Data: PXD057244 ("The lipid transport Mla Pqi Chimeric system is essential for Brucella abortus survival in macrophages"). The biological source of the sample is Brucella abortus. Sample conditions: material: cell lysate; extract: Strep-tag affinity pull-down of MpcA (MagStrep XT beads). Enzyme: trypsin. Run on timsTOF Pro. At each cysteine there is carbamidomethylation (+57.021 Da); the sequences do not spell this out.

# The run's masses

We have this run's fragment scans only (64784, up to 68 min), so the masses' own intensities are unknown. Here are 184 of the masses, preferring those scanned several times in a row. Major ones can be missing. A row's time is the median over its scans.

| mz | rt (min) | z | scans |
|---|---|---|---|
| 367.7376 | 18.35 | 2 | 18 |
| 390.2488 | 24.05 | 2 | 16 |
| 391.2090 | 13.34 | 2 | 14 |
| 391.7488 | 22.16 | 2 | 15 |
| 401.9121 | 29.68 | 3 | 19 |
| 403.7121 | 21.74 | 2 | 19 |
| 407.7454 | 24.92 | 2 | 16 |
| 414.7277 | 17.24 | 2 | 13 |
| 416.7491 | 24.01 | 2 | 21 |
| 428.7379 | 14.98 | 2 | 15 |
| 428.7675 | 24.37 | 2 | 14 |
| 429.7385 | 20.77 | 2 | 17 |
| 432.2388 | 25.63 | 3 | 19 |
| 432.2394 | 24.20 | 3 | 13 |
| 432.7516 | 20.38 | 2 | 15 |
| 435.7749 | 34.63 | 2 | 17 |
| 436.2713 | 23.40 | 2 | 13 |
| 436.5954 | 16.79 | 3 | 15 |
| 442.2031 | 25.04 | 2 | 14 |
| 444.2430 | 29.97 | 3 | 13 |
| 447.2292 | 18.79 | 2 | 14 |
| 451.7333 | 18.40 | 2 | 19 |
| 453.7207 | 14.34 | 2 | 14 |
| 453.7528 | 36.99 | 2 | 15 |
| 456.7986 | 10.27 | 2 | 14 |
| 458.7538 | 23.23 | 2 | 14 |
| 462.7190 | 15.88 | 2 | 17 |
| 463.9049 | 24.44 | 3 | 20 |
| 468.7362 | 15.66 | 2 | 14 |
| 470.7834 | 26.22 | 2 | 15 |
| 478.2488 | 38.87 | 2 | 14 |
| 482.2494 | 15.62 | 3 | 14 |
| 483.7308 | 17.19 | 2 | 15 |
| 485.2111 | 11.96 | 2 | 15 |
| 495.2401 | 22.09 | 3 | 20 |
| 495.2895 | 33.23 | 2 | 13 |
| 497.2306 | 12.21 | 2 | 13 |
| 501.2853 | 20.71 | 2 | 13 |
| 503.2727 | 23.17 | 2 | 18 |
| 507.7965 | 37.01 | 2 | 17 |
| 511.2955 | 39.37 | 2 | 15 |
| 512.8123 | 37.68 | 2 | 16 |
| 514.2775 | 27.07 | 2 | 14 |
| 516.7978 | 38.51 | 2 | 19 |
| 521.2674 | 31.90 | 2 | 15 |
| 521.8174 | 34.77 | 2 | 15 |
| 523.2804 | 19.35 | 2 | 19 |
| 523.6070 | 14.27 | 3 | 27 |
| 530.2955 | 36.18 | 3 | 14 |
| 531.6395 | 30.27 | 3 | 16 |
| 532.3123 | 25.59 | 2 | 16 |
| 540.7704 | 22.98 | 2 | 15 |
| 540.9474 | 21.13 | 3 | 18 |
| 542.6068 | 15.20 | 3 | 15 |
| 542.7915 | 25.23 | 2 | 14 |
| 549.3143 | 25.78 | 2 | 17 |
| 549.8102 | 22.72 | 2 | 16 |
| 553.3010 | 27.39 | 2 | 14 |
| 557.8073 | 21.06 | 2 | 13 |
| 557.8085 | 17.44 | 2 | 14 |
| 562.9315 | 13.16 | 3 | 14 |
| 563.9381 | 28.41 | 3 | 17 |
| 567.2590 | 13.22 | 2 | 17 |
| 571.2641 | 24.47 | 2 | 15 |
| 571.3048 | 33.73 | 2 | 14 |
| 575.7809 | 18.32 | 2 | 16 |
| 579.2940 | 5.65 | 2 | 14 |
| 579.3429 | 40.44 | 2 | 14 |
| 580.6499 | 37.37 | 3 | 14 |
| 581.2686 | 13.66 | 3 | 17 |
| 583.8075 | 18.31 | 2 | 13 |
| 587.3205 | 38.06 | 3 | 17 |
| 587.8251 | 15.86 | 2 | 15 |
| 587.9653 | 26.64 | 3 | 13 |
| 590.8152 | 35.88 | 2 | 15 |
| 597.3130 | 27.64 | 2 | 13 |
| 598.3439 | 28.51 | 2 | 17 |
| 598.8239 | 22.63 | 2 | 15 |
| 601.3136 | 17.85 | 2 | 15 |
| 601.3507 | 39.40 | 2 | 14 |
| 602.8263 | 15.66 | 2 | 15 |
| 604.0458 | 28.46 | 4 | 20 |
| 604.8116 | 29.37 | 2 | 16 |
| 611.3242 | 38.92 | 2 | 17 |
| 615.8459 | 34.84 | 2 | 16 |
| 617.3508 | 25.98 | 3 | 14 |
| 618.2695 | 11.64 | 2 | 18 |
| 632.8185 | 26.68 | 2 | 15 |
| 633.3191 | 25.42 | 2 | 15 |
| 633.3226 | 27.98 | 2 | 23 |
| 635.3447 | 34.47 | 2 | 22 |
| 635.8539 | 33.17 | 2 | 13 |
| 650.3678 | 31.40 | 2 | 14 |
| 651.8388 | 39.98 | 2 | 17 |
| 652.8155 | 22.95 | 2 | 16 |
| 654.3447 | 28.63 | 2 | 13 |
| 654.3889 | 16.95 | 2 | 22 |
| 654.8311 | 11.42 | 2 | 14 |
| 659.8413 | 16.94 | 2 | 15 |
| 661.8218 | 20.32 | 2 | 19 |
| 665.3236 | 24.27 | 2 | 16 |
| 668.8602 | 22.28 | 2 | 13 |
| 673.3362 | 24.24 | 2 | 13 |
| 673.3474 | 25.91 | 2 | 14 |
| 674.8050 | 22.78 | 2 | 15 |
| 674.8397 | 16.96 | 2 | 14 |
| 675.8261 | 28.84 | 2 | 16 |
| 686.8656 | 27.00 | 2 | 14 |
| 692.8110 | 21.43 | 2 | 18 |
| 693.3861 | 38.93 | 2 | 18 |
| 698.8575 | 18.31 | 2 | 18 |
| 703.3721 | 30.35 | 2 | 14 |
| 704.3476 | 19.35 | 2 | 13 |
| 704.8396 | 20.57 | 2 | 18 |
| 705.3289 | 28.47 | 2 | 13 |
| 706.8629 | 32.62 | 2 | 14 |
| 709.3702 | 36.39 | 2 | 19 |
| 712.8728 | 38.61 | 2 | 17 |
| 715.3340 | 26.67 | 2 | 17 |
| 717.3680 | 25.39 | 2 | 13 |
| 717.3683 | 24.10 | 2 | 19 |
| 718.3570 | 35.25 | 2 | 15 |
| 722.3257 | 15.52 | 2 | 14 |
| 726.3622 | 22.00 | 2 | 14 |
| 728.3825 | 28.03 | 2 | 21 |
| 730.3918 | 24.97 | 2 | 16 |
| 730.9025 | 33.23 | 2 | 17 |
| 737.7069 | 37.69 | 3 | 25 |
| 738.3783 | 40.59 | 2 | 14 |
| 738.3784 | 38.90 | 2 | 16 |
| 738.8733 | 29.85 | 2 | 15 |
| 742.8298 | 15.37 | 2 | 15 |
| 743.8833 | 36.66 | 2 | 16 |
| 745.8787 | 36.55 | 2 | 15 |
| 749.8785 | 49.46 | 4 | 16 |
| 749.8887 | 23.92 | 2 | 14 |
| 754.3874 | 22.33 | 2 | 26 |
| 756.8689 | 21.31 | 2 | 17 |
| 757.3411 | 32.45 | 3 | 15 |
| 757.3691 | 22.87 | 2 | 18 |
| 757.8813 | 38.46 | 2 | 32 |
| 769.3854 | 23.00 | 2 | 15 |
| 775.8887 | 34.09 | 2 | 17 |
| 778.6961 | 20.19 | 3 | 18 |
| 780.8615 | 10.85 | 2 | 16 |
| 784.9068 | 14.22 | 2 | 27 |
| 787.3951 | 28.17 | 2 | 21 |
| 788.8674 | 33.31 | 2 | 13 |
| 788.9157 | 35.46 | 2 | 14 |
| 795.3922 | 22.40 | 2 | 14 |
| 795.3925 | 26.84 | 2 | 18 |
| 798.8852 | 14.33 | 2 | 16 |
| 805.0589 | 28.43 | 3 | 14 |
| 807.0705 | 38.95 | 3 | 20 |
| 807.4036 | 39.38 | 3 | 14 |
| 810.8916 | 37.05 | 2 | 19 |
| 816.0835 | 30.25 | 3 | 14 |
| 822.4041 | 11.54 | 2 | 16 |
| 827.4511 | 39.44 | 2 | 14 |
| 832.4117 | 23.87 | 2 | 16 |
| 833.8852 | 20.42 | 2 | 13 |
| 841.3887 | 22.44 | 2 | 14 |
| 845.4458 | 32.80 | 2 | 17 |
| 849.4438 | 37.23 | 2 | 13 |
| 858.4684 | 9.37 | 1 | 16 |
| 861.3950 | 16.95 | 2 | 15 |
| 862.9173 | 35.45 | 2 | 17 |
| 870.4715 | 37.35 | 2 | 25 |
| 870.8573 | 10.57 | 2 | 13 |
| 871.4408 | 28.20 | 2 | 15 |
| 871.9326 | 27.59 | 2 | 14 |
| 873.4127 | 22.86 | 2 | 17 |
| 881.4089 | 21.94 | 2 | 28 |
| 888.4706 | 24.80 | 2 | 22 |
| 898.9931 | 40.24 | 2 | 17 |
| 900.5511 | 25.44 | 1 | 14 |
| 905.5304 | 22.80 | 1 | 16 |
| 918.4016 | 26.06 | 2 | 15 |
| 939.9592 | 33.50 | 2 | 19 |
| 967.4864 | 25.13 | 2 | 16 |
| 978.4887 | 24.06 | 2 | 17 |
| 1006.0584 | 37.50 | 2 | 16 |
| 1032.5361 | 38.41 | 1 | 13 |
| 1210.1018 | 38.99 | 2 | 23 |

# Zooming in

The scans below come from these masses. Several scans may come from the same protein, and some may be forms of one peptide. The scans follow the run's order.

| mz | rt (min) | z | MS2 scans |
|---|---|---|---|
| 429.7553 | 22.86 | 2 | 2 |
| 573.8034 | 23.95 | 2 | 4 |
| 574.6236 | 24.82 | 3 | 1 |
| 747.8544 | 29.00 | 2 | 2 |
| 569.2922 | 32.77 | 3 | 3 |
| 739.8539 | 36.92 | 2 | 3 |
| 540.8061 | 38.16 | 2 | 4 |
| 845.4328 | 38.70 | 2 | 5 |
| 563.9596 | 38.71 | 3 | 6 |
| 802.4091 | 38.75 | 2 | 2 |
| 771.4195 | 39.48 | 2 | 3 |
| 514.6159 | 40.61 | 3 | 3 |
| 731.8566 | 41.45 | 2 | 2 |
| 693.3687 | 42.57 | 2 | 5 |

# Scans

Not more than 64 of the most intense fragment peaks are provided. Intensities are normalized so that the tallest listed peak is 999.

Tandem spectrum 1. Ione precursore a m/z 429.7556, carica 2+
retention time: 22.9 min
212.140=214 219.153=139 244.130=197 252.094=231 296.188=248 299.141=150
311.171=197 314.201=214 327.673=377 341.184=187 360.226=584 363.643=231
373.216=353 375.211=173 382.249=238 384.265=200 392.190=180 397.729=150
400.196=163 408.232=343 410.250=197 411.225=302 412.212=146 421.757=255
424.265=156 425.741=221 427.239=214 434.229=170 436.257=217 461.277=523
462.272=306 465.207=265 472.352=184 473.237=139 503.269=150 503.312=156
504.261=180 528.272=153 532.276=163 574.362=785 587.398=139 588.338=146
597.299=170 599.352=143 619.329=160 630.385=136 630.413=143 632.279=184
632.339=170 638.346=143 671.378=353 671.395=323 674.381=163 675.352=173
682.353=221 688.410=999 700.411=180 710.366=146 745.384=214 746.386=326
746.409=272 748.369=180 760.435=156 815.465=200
Interpreted peaks: 360.226 is y3 +VNK, 461.277 is y4 +T, 574.362 is y5 +L, 688.410 is y6 +N, 244.130 is y2-NH3, 671.378 is y6-NH3
ID: GLNLTVNK
Certainty: likely, 75%
Not ruled out: other, unlikely, 25%
Protein: ABC transporter, ATP-binding protein (BruAb1_0941, Q57DH9), if the peptide is right

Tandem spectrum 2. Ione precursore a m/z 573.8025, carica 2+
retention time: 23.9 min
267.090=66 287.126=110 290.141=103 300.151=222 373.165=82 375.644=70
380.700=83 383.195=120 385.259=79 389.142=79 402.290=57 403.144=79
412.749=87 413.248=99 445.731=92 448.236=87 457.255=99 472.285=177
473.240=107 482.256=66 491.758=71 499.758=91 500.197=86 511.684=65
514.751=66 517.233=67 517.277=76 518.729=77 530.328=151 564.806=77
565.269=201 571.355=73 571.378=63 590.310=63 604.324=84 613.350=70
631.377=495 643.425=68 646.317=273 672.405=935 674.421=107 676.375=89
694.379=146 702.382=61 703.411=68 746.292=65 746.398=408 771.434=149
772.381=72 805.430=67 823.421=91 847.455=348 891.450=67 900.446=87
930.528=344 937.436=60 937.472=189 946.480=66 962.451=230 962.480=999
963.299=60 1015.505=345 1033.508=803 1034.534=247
Interpreted peaks: 530.328 is y4, 631.377 is y5 +T, 746.398 is y6 +D, 847.455 is y7 +T, 962.480 is y8 +D, 1033.508 is y9 +A, 300.151 is b3 +IAD, 1015.505 is y9-H2O, 383.195 is b4-H2O, 564.806 is precursor-H2O 2+, 403.144 is int ADTD
ID: IADTDTEIIR
Certainty: confident, 99%
Protein: ABC transporter, ATP-binding protein (BruAb1_0941, Q57DH9)

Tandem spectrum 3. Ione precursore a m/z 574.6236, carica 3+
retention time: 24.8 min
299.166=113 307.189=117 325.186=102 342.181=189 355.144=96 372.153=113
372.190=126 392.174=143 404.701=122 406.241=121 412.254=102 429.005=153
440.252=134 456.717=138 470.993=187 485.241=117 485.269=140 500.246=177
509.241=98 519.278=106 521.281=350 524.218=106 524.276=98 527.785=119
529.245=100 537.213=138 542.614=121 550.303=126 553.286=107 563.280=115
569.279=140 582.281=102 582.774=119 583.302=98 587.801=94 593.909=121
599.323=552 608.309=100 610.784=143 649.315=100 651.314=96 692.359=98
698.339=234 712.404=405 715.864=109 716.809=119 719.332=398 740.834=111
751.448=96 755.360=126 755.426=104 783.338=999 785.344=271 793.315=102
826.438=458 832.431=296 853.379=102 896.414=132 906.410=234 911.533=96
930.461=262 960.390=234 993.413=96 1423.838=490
Interpreted peaks: 521.281 is y4, 783.338 is y6 +DM(ox), 392.174 is y6 2+, 896.414 is y7 +I, 485.269 is b5, 599.323 is b7 +GG, 712.404 is b8 +L, 826.438 is b9 +N, 527.785 is b11 2+ +ID, 832.431 is y7-CH4SO, 553.286 is y9-H2O 2+, 610.784 is y11-NH3 2+, 325.186 is b3-H2O, 524.276 is b6-H2O, 582.281 is b7-NH3, 519.278 is b11-NH3 2+, 649.315 is b13-H2O 2+, 342.181 is int GGLN
ID: VKDAAGGLNIDM(ox)NM(ox)LK
Certainty: probable, 90%
Protein: ABC transporter, ATP-binding protein (BruAb1_0941, Q57DH9)

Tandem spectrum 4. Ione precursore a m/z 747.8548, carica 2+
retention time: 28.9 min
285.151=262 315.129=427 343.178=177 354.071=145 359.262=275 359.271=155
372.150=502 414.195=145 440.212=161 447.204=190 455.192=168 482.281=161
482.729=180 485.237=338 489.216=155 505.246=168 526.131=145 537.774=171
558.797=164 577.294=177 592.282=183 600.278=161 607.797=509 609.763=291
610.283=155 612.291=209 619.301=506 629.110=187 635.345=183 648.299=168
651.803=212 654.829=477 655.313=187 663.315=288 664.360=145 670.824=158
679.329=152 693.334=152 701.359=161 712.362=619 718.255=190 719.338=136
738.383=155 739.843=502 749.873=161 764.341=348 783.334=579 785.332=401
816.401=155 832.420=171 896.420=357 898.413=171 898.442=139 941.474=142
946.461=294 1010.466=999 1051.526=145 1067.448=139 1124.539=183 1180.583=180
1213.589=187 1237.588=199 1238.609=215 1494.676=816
Interpreted peaks: 783.334 is y6, 896.420 is y7 +I, 1010.466 is y8 +N, 1180.583 is y10 +GL, 1237.588 is y11 +G, 619.301 is y11 2+, 315.129 is b4, 372.150 is b5 +G, 485.237 is b6 +L, 712.362 is b8 +NI, 719.338 is y6-CH4SO, 832.420 is y7-CH4SO, 946.461 is y8-CH4SO
ID: DAAGGLNIDM(ox)NM(ox)LK
Certainty: confident, 99%
Protein: ABC transporter, ATP-binding protein (BruAb1_0941, Q57DH9)

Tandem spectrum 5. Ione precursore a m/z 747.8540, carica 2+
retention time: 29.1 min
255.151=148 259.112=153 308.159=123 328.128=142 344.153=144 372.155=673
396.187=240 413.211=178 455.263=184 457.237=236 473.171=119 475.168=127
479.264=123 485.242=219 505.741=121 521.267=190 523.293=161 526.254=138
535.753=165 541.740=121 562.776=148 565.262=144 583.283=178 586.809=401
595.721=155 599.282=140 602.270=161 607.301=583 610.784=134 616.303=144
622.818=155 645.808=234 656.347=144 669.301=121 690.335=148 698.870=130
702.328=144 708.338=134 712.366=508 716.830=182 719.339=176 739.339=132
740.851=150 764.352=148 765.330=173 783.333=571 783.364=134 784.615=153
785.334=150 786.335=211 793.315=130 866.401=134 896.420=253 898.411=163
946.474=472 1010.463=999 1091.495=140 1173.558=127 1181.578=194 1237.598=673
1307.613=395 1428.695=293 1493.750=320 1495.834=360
Same precursor as scan 4 and at about the same time. Shared peaks include scan 4's b5, b6, b8, y6, y7, y8 and y11.
Interpreted peaks: 521.267 is y4, 783.333 is y6 +DM(ox), 896.420 is y7 +I, 1010.463 is y8 +N, 505.741 is y8 2+, 1237.598 is y11 +GGL, 690.335 is y13 2+ +AA, 372.155 is b5, 485.242 is b6 +L, 599.282 is b7 +N, 712.366 is b8 +I, 719.339 is y6-CH4SO, 765.330 is y6-H2O, 946.474 is y8-CH4SO, 610.784 is y11-NH3 2+, 645.808 is y12-H2O 2+, 739.339 is precursor-NH3 2+
ID: DAAGGLNIDM(ox)NM(ox)LK
Certainty: confident, 99%
Protein: ABC transporter, ATP-binding protein (BruAb1_0941, Q57DH9)

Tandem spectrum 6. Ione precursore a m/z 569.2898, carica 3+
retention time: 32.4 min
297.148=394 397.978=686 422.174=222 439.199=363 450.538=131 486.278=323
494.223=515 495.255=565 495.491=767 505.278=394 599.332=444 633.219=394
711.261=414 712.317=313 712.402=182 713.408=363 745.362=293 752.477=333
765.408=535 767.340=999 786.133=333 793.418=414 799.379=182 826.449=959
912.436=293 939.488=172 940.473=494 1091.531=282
Compared with scan 3, the neutral mass is about 16.00 Da lighter. Shared peaks include that scan's b8 and b9. Moved by the same mass: scan 3's y4 to 505.278, y6 to 767.340.
Interpreted peaks: 505.278 is y4, 767.340 is y6 +DM(ox), 712.402 is b8, 826.449 is b9 +N
ID: VKDAAGGLNIDM(ox)NMLK
Certainty: probable, 85%
Not ruled out: other, unlikely, 15%
Protein: ABC transporter, ATP-binding protein (BruAb1_0941, Q57DH9)

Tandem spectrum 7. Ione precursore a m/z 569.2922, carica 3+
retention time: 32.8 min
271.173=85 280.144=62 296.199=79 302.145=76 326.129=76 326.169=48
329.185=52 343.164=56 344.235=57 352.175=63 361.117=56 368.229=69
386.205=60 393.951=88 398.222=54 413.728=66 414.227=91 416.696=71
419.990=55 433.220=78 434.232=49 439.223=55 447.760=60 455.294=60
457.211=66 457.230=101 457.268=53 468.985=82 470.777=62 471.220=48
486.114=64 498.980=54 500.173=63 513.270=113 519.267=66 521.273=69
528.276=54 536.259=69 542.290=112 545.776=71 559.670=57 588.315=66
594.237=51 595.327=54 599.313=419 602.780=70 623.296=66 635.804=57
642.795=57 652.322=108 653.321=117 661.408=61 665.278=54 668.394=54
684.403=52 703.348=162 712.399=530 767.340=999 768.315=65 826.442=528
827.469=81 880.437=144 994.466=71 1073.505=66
The same precursor as scan 6 and at about the same time. A modification may sit on another residue here, which would move the fragments between the two sites. The peaks in common include that scan's b8, b9 and y6.
Interpreted peaks: 521.273 is y4, 652.322 is y5 +M, 767.340 is y6 +D, 880.437 is y7 +I, 994.466 is y8 +N, 414.227 is b4, 542.290 is b6 +AG, 599.313 is b7 +G, 712.399 is b8 +L, 826.442 is b9 +N, 413.728 is b9 2+, 588.315 is y5-CH4SO, 545.776 is y9-NH3 2+, 602.780 is y11-NH3 2+, 326.169 is b3-NH3, 519.267 is b11-NH3 2+, 684.403 is a8, 361.117 is int DMN, 386.205 is int KDAA
ID: VKDAAGGLNIDMNM(ox)LK
Certainty: probable, 90%
Not ruled out: VKDAAGGLNIDM(ox)NMLK, unlikely, 5%
Localization is not certain.
Protein: ABC transporter, ATP-binding protein (BruAb1_0941, Q57DH9)

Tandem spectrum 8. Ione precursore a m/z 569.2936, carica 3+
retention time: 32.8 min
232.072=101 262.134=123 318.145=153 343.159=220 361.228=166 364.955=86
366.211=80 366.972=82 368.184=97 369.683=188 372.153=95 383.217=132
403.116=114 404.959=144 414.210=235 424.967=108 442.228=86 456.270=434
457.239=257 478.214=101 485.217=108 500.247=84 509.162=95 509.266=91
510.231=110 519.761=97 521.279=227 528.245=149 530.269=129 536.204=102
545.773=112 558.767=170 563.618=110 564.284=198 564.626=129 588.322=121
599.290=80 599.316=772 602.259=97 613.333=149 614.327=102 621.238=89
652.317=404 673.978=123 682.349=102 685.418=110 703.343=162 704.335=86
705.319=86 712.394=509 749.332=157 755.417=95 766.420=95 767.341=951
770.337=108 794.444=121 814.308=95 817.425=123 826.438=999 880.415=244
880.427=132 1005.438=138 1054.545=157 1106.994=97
The same precursor as scan 7 and at about the same time. The peaks in common include that scan's b7, b8, b9, y4, y5, y6 and y7.
Interpreted peaks: 521.279 is y4, 652.317 is y5 +M, 767.341 is y6 +D, 880.427 is y7 +I, 682.349 is y13 2+, 599.316 is b7, 712.394 is b8 +L, 826.438 is b9 +N, 1054.545 is b11 +ID, 588.322 is y5-CH4SO, 318.145 is y5-NH3 2+, 703.343 is y6-CH4SO, 749.332 is y6-H2O, 545.773 is y9-NH3 2+, 563.618 is precursor-NH3 3+, 343.159 is int NID
ID: VKDAAGGLNIDMNM(ox)LK
Certainty: probable, 85%
Not ruled out: other, unlikely, 15%
Protein: ABC transporter, ATP-binding protein (BruAb1_0941, Q57DH9)

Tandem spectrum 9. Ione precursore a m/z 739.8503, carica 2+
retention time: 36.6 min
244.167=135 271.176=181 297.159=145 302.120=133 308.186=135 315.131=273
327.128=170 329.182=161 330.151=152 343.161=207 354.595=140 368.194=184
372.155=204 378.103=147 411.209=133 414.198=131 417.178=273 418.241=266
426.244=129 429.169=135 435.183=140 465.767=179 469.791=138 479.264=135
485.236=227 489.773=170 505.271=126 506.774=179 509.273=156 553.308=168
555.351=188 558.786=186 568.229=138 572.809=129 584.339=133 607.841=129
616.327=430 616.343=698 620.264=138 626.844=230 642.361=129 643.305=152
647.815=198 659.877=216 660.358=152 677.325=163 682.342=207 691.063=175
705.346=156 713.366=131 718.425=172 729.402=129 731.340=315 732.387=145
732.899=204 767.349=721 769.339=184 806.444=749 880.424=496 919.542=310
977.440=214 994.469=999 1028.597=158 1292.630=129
Relative to scan 5, this peptide measures about 16.01 Da lighter. Shared peaks include scan 5's b5 and b6. Shifted by that mass, divided by the ion's charge: scan 5's y4 to 505.271, y7 to 880.424, y8 to 994.469, y13 2+ to 682.342.
Interpreted peaks: 505.271 is y4, 767.349 is y6 +DM(ox), 880.424 is y7 +I, 994.469 is y8 +N, 1292.630 is y12, 682.342 is y13 2+ +A, 315.131 is b4, 372.155 is b5 +G, 485.236 is b6 +L, 977.440 is y8-NH3, 731.340 is precursor-NH3 2+, 343.161 is int NID
ID: DAAGGLNIDM(ox)NMLK
Certainty: likely, 70%
Not ruled out: DAAGGLNIDMNM(ox)LK, unlikely, 30%
Localization is not certain.
Protein: ABC transporter, ATP-binding protein (BruAb1_0941, Q57DH9)

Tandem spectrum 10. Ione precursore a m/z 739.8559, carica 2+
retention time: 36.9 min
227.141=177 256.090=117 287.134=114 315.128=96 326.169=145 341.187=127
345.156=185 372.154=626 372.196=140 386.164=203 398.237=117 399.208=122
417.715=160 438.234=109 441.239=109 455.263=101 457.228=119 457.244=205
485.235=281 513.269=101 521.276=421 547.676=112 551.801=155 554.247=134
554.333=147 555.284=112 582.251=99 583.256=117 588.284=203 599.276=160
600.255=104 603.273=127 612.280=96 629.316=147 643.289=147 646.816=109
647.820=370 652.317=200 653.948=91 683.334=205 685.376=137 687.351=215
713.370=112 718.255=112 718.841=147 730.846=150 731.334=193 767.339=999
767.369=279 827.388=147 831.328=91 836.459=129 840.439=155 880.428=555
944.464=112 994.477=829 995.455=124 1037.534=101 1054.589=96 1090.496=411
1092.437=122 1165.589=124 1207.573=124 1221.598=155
Relative to scan 5, this peptide measures about 16.00 Da lighter. The peaks in common include scan 5's b5, b6, b7 and y4. Moved by the same mass: that scan's y6 to 767.339, y7 to 880.428, y8 to 994.477, y11 to 1221.598.
Interpreted peaks: 521.276 is y4, 652.317 is y5 +M, 767.339 is y6 +D, 880.428 is y7 +I, 994.477 is y8 +N, 1221.598 is y11 +GGL, 646.816 is y12 2+ +A, 315.128 is b4, 372.154 is b5 +G, 485.235 is b6 +L, 599.276 is b7 +N, 827.388 is b9 +ID, 582.251 is b7-NH3, 287.134 is a4, 457.244 is a6, 730.846 is precursor-H2O 2+, 731.334 is precursor-NH3 2+, 398.237 is int GLNI
ID: DAAGGLNIDMNM(ox)LK
Certainty: probable, 90%
Not ruled out: DAAGGLNIDM(ox)NMLK, unlikely, 5%
Localization is not certain.
Protein: ABC transporter, ATP-binding protein (BruAb1_0941, Q57DH9)

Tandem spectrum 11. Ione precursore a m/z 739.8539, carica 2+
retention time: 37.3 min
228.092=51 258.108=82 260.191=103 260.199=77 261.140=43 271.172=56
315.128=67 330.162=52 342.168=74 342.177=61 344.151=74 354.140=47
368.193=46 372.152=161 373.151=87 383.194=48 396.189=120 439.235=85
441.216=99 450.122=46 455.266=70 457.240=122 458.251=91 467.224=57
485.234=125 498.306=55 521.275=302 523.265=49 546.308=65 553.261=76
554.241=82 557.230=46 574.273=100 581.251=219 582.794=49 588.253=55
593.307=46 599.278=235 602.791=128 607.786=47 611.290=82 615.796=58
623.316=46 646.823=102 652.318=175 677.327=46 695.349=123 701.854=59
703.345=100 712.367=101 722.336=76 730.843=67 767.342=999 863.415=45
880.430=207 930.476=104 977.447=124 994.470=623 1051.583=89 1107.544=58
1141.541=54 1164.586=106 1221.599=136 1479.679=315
Same precursor as scan 10 and at about the same time. The peaks in common include scan 10's b7, y4, y5, y6, y7, y8, y11 and y12 2+.
Interpreted peaks: 260.199 is y2 +LK, 521.275 is y4 +NM(ox), 652.318 is y5 +M, 767.342 is y6 +D, 880.430 is y7 +I, 994.470 is y8 +N, 1107.544 is y9 +L, 1164.586 is y10 +G, 582.794 is y10 2+, 1221.599 is y11 +G, 611.290 is y11 2+, 646.823 is y12 2+ +A, 258.108 is b3 +DAA, 315.128 is b4 +G, 372.152 is b5 +G, 485.234 is b6 +L, 599.278 is b7 +N, 712.367 is b8 +I, 703.345 is y6-CH4SO, 863.415 is y7-NH3, 930.476 is y8-CH4SO, 977.447 is y8-NH3, 574.273 is y10-NH3 2+, 602.791 is y11-NH3 2+, 354.140 is b5-H2O, 467.224 is b6-H2O, 695.349 is b8-NH3, 457.240 is a6, 730.843 is precursor-H2O 2+, 342.177 is int GGLN
ID: DAAGGLNIDMNM(ox)LK
Certainty: probable, 95%
Protein: ABC transporter, ATP-binding protein (BruAb1_0941, Q57DH9)

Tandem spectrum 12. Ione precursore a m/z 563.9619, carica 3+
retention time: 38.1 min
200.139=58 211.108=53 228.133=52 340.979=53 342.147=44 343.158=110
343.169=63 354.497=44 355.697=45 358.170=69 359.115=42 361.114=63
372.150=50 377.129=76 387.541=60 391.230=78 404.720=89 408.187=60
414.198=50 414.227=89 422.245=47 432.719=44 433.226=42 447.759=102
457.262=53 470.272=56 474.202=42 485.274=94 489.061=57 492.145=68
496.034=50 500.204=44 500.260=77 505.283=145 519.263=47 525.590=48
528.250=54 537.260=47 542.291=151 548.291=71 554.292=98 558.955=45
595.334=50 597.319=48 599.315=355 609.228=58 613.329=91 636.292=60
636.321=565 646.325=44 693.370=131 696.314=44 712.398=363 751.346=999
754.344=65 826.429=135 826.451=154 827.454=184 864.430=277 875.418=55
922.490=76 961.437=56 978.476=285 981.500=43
Against scan 6, the neutral mass is about 15.98 Da lighter. Shared peaks include that scan's b8, b9 and y4. Moved by the same mass: that scan's y6 to 751.346.
Interpreted peaks: 391.230 is y3 +MLK, 505.283 is y4 +N, 636.321 is y5 +M, 751.346 is y6 +D, 864.430 is y7 +I, 432.719 is y7 2+, 978.476 is y8 +N, 414.227 is b4, 485.274 is b5 +A, 542.291 is b6 +G, 599.315 is b7 +G, 712.398 is b8 +L, 826.451 is b9 +N, 470.272 is b10 2+ +I, 961.437 is y8-NH3, 404.720 is b9-H2O 2+, 922.490 is b10-NH3, 519.263 is b11-NH3 2+, 200.139 is int LN-CO, 228.133 is int LN, 343.158 is int NID, 361.114 is int DMN, 377.129 is int MNM, 474.202 is int NIDM
ID: VKDAAGGLNIDMNMLK
Certainty: confident, 99%
Protein: ABC transporter, ATP-binding protein (BruAb1_0941, Q57DH9)

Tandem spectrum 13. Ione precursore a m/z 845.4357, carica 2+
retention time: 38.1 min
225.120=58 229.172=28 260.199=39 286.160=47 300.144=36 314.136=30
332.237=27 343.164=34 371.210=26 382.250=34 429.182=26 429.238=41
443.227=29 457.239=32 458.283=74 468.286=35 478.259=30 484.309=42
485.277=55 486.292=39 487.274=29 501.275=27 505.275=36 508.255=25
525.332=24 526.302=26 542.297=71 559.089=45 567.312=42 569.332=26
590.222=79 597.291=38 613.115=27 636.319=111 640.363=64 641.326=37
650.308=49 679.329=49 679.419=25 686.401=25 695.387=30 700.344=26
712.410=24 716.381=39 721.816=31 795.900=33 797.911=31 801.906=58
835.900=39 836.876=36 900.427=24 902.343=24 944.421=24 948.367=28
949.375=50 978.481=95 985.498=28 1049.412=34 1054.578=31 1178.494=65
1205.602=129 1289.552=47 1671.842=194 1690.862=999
Same neutral mass as scan 12, in a different charge state and at about the same time. Recurring here: scan 12's b5, b6, b8, y4, y5 and y8.
Interpreted peaks: 260.199 is y2 +LK, 505.275 is y4 +NM, 636.319 is y5 +M, 978.481 is y8 +NID, 1205.602 is y11 +GGL, 795.900 is y15 2+, 485.277 is b5, 542.297 is b6 +G, 712.410 is b8 +GL, 1054.578 is b11 +NID, 487.274 is y4-H2O, 695.387 is b8-NH3, 641.326 is b13-H2O 2+
ID: VKDAAGGLNIDMNMLK
Certainty: probable, 90%
Protein: ABC transporter, ATP-binding protein (BruAb1_0941, Q57DH9)

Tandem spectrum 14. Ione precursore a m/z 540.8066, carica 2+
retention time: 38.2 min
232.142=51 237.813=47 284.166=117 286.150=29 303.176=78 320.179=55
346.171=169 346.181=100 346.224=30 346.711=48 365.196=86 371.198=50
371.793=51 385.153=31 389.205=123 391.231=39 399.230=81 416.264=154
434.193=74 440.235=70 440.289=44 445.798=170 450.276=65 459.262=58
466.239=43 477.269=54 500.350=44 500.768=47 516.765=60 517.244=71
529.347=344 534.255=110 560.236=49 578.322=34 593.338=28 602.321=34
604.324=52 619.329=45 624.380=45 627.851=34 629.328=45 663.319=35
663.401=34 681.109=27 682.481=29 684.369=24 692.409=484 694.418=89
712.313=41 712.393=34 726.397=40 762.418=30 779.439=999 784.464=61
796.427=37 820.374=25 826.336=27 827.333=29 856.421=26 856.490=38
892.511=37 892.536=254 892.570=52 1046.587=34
Interpreted peaks: 232.142 is y2 +GR, 303.176 is y3 +A, 416.264 is y4 +L, 529.347 is y5 +I, 692.409 is y6 +Y, 346.711 is y6 2+, 779.439 is y7 +S, 892.536 is y8 +L, 389.205 is b4, 286.150 is y3-NH3, 399.230 is y4-NH3, 762.418 is y7-NH3, 284.166 is b3-H2O, 371.198 is b4-H2O, 534.255 is b5-H2O
ID: STLSYILAGR
Certainty: confident, 99%
Protein: ABC transporter, ATP-binding protein (BruAb1_0941, Q57DH9)

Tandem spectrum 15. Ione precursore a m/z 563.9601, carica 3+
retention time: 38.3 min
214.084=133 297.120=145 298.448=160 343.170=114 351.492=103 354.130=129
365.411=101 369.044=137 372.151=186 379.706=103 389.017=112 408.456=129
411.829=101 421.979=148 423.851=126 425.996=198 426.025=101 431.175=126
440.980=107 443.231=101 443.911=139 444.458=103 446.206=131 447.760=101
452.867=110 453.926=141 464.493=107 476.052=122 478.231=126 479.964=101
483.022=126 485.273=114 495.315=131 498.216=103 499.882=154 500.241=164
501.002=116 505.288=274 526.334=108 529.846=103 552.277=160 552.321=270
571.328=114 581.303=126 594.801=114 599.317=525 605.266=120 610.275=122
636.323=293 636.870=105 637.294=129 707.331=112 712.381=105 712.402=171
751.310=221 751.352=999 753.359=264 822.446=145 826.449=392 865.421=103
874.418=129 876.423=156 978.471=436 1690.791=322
The same neutral mass as scan 13, in a different charge state and at about the same time. Recurring here: that scan's b5, b8, y5 and y8.
Interpreted peaks: 505.288 is y4, 636.323 is y5 +M, 751.352 is y6 +D, 978.471 is y8 +NI, 485.273 is b5, 599.317 is b7 +GG, 712.402 is b8 +L, 826.449 is b9 +N, 594.801 is y11-NH3 2+, 581.303 is b7-H2O, 707.331 is b14-NH3 2+
ID: VKDAAGGLNIDMNMLK
Certainty: probable, 90%
Protein: ABC transporter, ATP-binding protein (BruAb1_0941, Q57DH9)

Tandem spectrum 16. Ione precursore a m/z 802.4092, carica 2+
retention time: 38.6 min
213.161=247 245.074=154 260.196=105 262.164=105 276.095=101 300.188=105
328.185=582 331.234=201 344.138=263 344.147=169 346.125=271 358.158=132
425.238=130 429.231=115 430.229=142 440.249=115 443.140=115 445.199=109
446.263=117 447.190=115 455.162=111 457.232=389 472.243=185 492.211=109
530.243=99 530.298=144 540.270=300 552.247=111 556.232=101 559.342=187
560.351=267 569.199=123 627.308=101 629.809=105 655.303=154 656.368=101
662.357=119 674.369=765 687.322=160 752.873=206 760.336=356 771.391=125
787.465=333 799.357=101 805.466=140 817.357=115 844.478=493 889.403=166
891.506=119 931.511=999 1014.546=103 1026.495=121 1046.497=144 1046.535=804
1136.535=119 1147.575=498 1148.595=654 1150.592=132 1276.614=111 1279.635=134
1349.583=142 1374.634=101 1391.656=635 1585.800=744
Interpreted peaks: 260.196 is y2 +LK, 331.234 is y3 +A, 446.263 is y4 +D, 559.342 is y5 +I, 674.369 is y6 +D, 787.465 is y7 +L, 844.478 is y8 +G, 931.511 is y9 +S, 1046.535 is y10 +D, 1147.575 is y11 +T, 1276.614 is y12 +E, 1391.656 is y13 +D, 752.873 is y14 2+ +L, 213.161 is b2 +VL, 328.185 is b3 +D, 457.232 is b4 +E, 760.336 is b7 +TDS, 817.357 is b8 +G, 429.231 is y4-NH3, 656.368 is y6-H2O, 629.809 is y12-H2O 2+, 1374.634 is y13-NH3, 687.322 is y13-H2O 2+, 540.270 is b5-H2O, 655.303 is b6-H2O, 799.357 is b8-H2O, 300.188 is a3, 344.147 is int DID, 346.125 is int DET, 358.158 is int LDE
ID: VLDETDSGLDIDALK
Certainty: confident, 99%
Protein: ABC transporter, ATP-binding protein (BruAb1_0941, Q57DH9)

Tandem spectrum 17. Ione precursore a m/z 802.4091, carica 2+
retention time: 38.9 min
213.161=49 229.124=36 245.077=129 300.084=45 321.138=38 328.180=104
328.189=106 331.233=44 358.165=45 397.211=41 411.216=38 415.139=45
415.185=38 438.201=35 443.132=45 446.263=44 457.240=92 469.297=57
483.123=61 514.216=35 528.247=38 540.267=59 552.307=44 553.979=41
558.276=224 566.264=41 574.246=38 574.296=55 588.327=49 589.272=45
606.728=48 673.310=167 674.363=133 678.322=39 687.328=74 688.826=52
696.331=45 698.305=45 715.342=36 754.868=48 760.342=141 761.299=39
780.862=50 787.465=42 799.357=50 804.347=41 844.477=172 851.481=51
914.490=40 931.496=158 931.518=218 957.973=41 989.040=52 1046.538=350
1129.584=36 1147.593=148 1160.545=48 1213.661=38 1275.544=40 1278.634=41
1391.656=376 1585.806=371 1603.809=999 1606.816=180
The same precursor as scan 16 and at about the same time. Shared peaks include that scan's y4, y6, y7, y8, y9, y10, y11 and y13.
Interpreted peaks: 331.233 is y3 +ALK, 446.263 is y4 +D, 674.363 is y6 +DI, 787.465 is y7 +L, 844.477 is y8 +G, 931.518 is y9 +S, 1046.538 is y10 +D, 1147.593 is y11 +T, 574.296 is y11 2+, 1391.656 is y13 +DE, 696.331 is y13 2+, 213.161 is b2 +VL, 328.189 is b3 +D, 558.276 is b5 +ET, 673.310 is b6 +D, 760.342 is b7 +S, 914.490 is y9-NH3, 1129.584 is y11-H2O, 687.328 is y13-H2O 2+, 540.267 is b5-H2O, 799.357 is b8-H2O, 1603.809 is precursor, 245.077 is int DE, 358.165 is int LDE, 415.185 is int DIDA
ID: VLDETDSGLDIDALK
Certainty: confident, 99%
Protein: ABC transporter, ATP-binding protein (BruAb1_0941, Q57DH9)

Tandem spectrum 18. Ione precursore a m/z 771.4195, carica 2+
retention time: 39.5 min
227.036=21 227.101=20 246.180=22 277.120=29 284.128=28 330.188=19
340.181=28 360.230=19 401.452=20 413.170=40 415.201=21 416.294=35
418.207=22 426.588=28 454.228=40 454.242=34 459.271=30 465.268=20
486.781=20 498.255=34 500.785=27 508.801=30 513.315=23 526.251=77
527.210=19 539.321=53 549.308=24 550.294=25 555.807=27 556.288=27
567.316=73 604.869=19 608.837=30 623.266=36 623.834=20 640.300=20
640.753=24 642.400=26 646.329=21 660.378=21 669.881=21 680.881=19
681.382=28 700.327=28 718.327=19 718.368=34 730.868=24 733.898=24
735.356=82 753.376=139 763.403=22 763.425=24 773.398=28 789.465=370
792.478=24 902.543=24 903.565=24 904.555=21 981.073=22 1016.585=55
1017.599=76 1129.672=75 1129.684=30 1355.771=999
Interpreted peaks: 416.294 is y3 +IKR, 789.465 is y6 +PEF, 902.543 is y7 +I, 1016.585 is y8 +N, 508.801 is y8 2+, 1129.672 is y9 +L, 1355.771 is y11 +PE, 284.128 is b3 +GEP, 413.170 is b4 +E, 526.251 is b5 +L, 640.300 is b6 +N, 753.376 is b7 +I, 669.881 is y11-NH3 2+, 733.898 is y12-H2O 2+, 623.266 is b6-NH3, 735.356 is b7-H2O, 498.255 is a5, 227.101 is int EP, 277.120 is int EF, 454.228 is int PELN, 567.316 is int PELNI
ID: GEPELNIPEFIKR
Certainty: confident, 99%
Protein: ABC transporter, ATP-binding protein (BruAb1_0941, Q57DH9)

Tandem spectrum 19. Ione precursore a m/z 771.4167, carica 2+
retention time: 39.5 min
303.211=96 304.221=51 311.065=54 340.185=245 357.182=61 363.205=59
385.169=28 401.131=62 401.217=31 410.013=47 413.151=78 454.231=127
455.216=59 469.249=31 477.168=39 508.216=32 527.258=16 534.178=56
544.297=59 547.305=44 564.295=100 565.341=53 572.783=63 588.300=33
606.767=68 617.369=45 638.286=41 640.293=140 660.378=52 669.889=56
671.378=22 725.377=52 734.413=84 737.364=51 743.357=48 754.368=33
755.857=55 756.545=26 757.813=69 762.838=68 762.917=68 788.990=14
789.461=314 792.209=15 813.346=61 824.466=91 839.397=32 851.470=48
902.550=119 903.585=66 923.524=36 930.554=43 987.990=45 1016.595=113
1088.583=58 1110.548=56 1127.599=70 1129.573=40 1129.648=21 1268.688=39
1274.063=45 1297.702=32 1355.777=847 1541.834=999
The same precursor as scan 18 and at about the same time. The peaks in common include that scan's b6, y6, y7, y8 and y11.
Interpreted peaks: 303.211 is y2 +KR, 789.461 is y6, 902.550 is y7 +I, 1016.595 is y8 +N, 565.341 is y9 2+ +L, 1355.777 is y11 +PE, 640.293 is b6, 762.917 is precursor-NH3 2+, 1541.834 is precursor, 340.185 is int PEL, 454.231 is int PELN
ID: GEPELNIPEFIKR
Certainty: confident, 99%
Protein: ABC transporter, ATP-binding protein (BruAb1_0941, Q57DH9)

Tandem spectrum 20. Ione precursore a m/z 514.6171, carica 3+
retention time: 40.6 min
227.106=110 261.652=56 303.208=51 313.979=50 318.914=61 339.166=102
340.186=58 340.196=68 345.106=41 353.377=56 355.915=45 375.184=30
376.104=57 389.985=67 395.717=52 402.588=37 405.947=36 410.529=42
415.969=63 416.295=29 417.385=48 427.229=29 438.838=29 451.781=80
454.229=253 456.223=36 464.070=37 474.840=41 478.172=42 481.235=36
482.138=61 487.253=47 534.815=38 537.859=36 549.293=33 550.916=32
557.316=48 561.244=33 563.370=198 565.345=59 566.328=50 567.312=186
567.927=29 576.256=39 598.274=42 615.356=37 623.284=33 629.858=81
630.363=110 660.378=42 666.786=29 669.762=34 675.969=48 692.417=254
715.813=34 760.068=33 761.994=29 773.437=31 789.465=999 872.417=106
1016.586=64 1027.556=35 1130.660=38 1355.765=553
Same neutral mass as scan 18, at another charge. Shared peaks include scan 18's y3, y6, y8 and y11.
Interpreted peaks: 303.208 is y2 +KR, 416.295 is y3 +I, 563.370 is y4 +F, 692.417 is y5 +E, 789.465 is y6 +P, 451.781 is y7 2+ +I, 1016.586 is y8 +N, 565.345 is y9 2+ +L, 629.858 is y10 2+ +E, 1355.765 is y11 +P, 340.186 is int PEL, 454.229 is int PELN, 487.253 is int IPEF, 567.312 is int PELNI, 630.363 is y10 2+ M+1
ID: GEPELNIPEFIKR
Certainty: confident, 99%
Protein: ABC transporter, ATP-binding protein (BruAb1_0941, Q57DH9)

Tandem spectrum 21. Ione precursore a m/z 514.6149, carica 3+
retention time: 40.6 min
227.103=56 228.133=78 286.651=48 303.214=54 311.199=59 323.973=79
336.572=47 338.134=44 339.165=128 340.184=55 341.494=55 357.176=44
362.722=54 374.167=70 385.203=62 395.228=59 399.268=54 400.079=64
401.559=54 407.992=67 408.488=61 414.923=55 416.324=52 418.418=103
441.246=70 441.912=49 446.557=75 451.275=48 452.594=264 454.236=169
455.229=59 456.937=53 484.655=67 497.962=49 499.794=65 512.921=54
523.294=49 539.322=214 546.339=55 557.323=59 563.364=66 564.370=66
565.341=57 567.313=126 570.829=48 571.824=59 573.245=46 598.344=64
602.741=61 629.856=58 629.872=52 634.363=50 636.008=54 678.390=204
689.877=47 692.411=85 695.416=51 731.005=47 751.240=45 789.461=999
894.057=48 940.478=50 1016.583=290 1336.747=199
Same neutral mass as scan 19, in a different charge state. Shared peaks include that scan's y2, y6, y8 and y9 2+.
Interpreted peaks: 303.214 is y2 +KR, 563.364 is y4 +FI, 692.411 is y5 +E, 789.461 is y6 +P, 395.228 is y6 2+, 1016.583 is y8 +NI, 565.341 is y9 2+ +L, 629.856 is y10 2+ +E, 678.390 is y11 2+ +P, 452.594 is y11 3+, 399.268 is y3-NH3, 546.339 is y4-NH3, 499.794 is y8-H2O 2+, 339.165 is int ELN-H2O, 340.184 is int PEL, 357.176 is int ELN, 567.313 is int PELNI
ID: GEPELNIPEFIKR
Certainty: confident, 99%
Protein: ABC transporter, ATP-binding protein (BruAb1_0941, Q57DH9)

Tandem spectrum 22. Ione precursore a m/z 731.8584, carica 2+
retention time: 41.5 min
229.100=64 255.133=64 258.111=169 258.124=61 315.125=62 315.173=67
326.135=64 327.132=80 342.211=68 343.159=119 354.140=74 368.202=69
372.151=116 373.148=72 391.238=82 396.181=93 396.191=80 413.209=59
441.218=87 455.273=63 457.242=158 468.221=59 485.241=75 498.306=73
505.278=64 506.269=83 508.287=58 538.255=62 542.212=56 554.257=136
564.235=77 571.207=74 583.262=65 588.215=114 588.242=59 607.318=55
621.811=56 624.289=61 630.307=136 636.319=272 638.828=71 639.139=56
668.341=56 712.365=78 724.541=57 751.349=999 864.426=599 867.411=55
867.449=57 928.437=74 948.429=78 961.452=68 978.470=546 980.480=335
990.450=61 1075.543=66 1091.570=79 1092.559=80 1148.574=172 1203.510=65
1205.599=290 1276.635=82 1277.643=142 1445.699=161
Relative to scan 11, this peptide measures about 15.99 Da lighter. Recurring here: scan 11's b3, b4, b5, b6 and b8. Moved by the same mass: that scan's y4 to 505.278, y5 to 636.319, y6 to 751.349, y7 to 864.426, y8 to 978.470.
Interpreted peaks: 391.238 is y3 +MLK, 505.278 is y4 +N, 636.319 is y5 +M, 751.349 is y6 +D, 864.426 is y7 +I, 978.470 is y8 +N, 1091.570 is y9 +L, 1148.574 is y10 +G, 1205.599 is y11 +G, 1276.635 is y12 +A, 638.828 is y12 2+, 258.111 is b3 +DAA, 315.125 is b4 +G, 372.151 is b5 +G, 485.241 is b6 +L, 712.365 is b8 +NI, 1203.510 is b12, 961.452 is y8-NH3, 630.307 is y12-NH3 2+, 354.140 is b5-H2O, 457.242 is a6, 343.159 is int NID
ID: DAAGGLNIDMNMLK
Certainty: confident, 99%
Protein: ABC transporter, ATP-binding protein (BruAb1_0941, Q57DH9)

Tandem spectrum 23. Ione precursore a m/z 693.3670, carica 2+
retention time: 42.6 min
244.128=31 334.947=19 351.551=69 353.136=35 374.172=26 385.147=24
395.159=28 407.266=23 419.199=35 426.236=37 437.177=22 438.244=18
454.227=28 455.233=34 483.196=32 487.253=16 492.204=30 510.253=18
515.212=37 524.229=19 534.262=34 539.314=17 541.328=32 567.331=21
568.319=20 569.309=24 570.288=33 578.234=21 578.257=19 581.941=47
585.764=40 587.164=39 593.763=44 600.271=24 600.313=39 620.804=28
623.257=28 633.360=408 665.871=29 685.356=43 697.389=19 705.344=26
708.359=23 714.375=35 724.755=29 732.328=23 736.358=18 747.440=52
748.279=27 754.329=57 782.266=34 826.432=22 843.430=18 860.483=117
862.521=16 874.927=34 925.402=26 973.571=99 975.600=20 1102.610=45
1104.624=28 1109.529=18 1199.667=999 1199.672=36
Relative to scan 19, the neutral mass is about 156.10 Da lighter. Moved by the same mass: that scan's y6 to 633.360 (y5 here), y8 to 860.483 (y7 here), y11 to 1199.667 (y10 here).
Interpreted peaks: 407.266 is y3 +FIK, 633.360 is y5 +PE, 860.483 is y7 +NI, 973.571 is y8 +L, 1102.610 is y9 +E, 1199.667 is y10 +P, 395.159 is b4-H2O, 736.358 is b7-NH3, 374.172 is int PEF, 454.227 is int PELN, 487.253 is int IPEF
ID: GEPELNIPEFIK
Certainty: confident, 99%
Protein: ABC transporter, ATP-binding protein (BruAb1_0941, Q57DH9)

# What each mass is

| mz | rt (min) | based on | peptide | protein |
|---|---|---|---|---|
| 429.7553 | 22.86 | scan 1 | GLNLTVNK (uncertain) | ABC transporter, ATP-binding protein (Q57DH9), if the peptide is right |
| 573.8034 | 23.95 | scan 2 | IADTDTEIIR | ABC transporter, ATP-binding protein (Q57DH9) |
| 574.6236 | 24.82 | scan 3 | VKDAAGGLNIDM(ox)NM(ox)LK | ABC transporter, ATP-binding protein (Q57DH9) |
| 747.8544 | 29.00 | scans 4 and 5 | DAAGGLNIDM(ox)NM(ox)LK | ABC transporter, ATP-binding protein (Q57DH9) |
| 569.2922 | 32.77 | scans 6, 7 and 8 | VKDAAGGLNIDMNM(ox)LK (site uncertain) | ABC transporter, ATP-binding protein (Q57DH9) |
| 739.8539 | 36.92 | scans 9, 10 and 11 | DAAGGLNIDMNM(ox)LK | ABC transporter, ATP-binding protein (Q57DH9) |
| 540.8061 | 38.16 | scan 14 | STLSYILAGR | ABC transporter, ATP-binding protein (Q57DH9) |
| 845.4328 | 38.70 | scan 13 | VKDAAGGLNIDMNMLK | ABC transporter, ATP-binding protein (Q57DH9) |
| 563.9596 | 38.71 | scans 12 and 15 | VKDAAGGLNIDMNMLK | ABC transporter, ATP-binding protein (Q57DH9) |
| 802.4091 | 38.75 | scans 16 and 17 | VLDETDSGLDIDALK | ABC transporter, ATP-binding protein (Q57DH9) |
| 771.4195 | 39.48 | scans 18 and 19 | GEPELNIPEFIKR | ABC transporter, ATP-binding protein (Q57DH9) |
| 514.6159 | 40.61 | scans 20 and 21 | GEPELNIPEFIKR | ABC transporter, ATP-binding protein (Q57DH9) |
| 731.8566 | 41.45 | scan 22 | DAAGGLNIDMNMLK | ABC transporter, ATP-binding protein (Q57DH9) |
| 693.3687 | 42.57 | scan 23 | GEPELNIPEFIK | ABC transporter, ATP-binding protein (Q57DH9) |

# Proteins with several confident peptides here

- Scans 2, 3, 4, 5, 6, 7, 8, 9, 10, 11, 12, 13, 14, 15, 16, 17, 18, 19, 20, 21, 22 and 23: 7 peptides of ABC transporter, ATP-binding protein (BruAb1_0941, Q57DH9). These scans cover residues 11-20, 43-52, 113-141 and 170-184 of its 251 residues. Scan 1 may belong here too.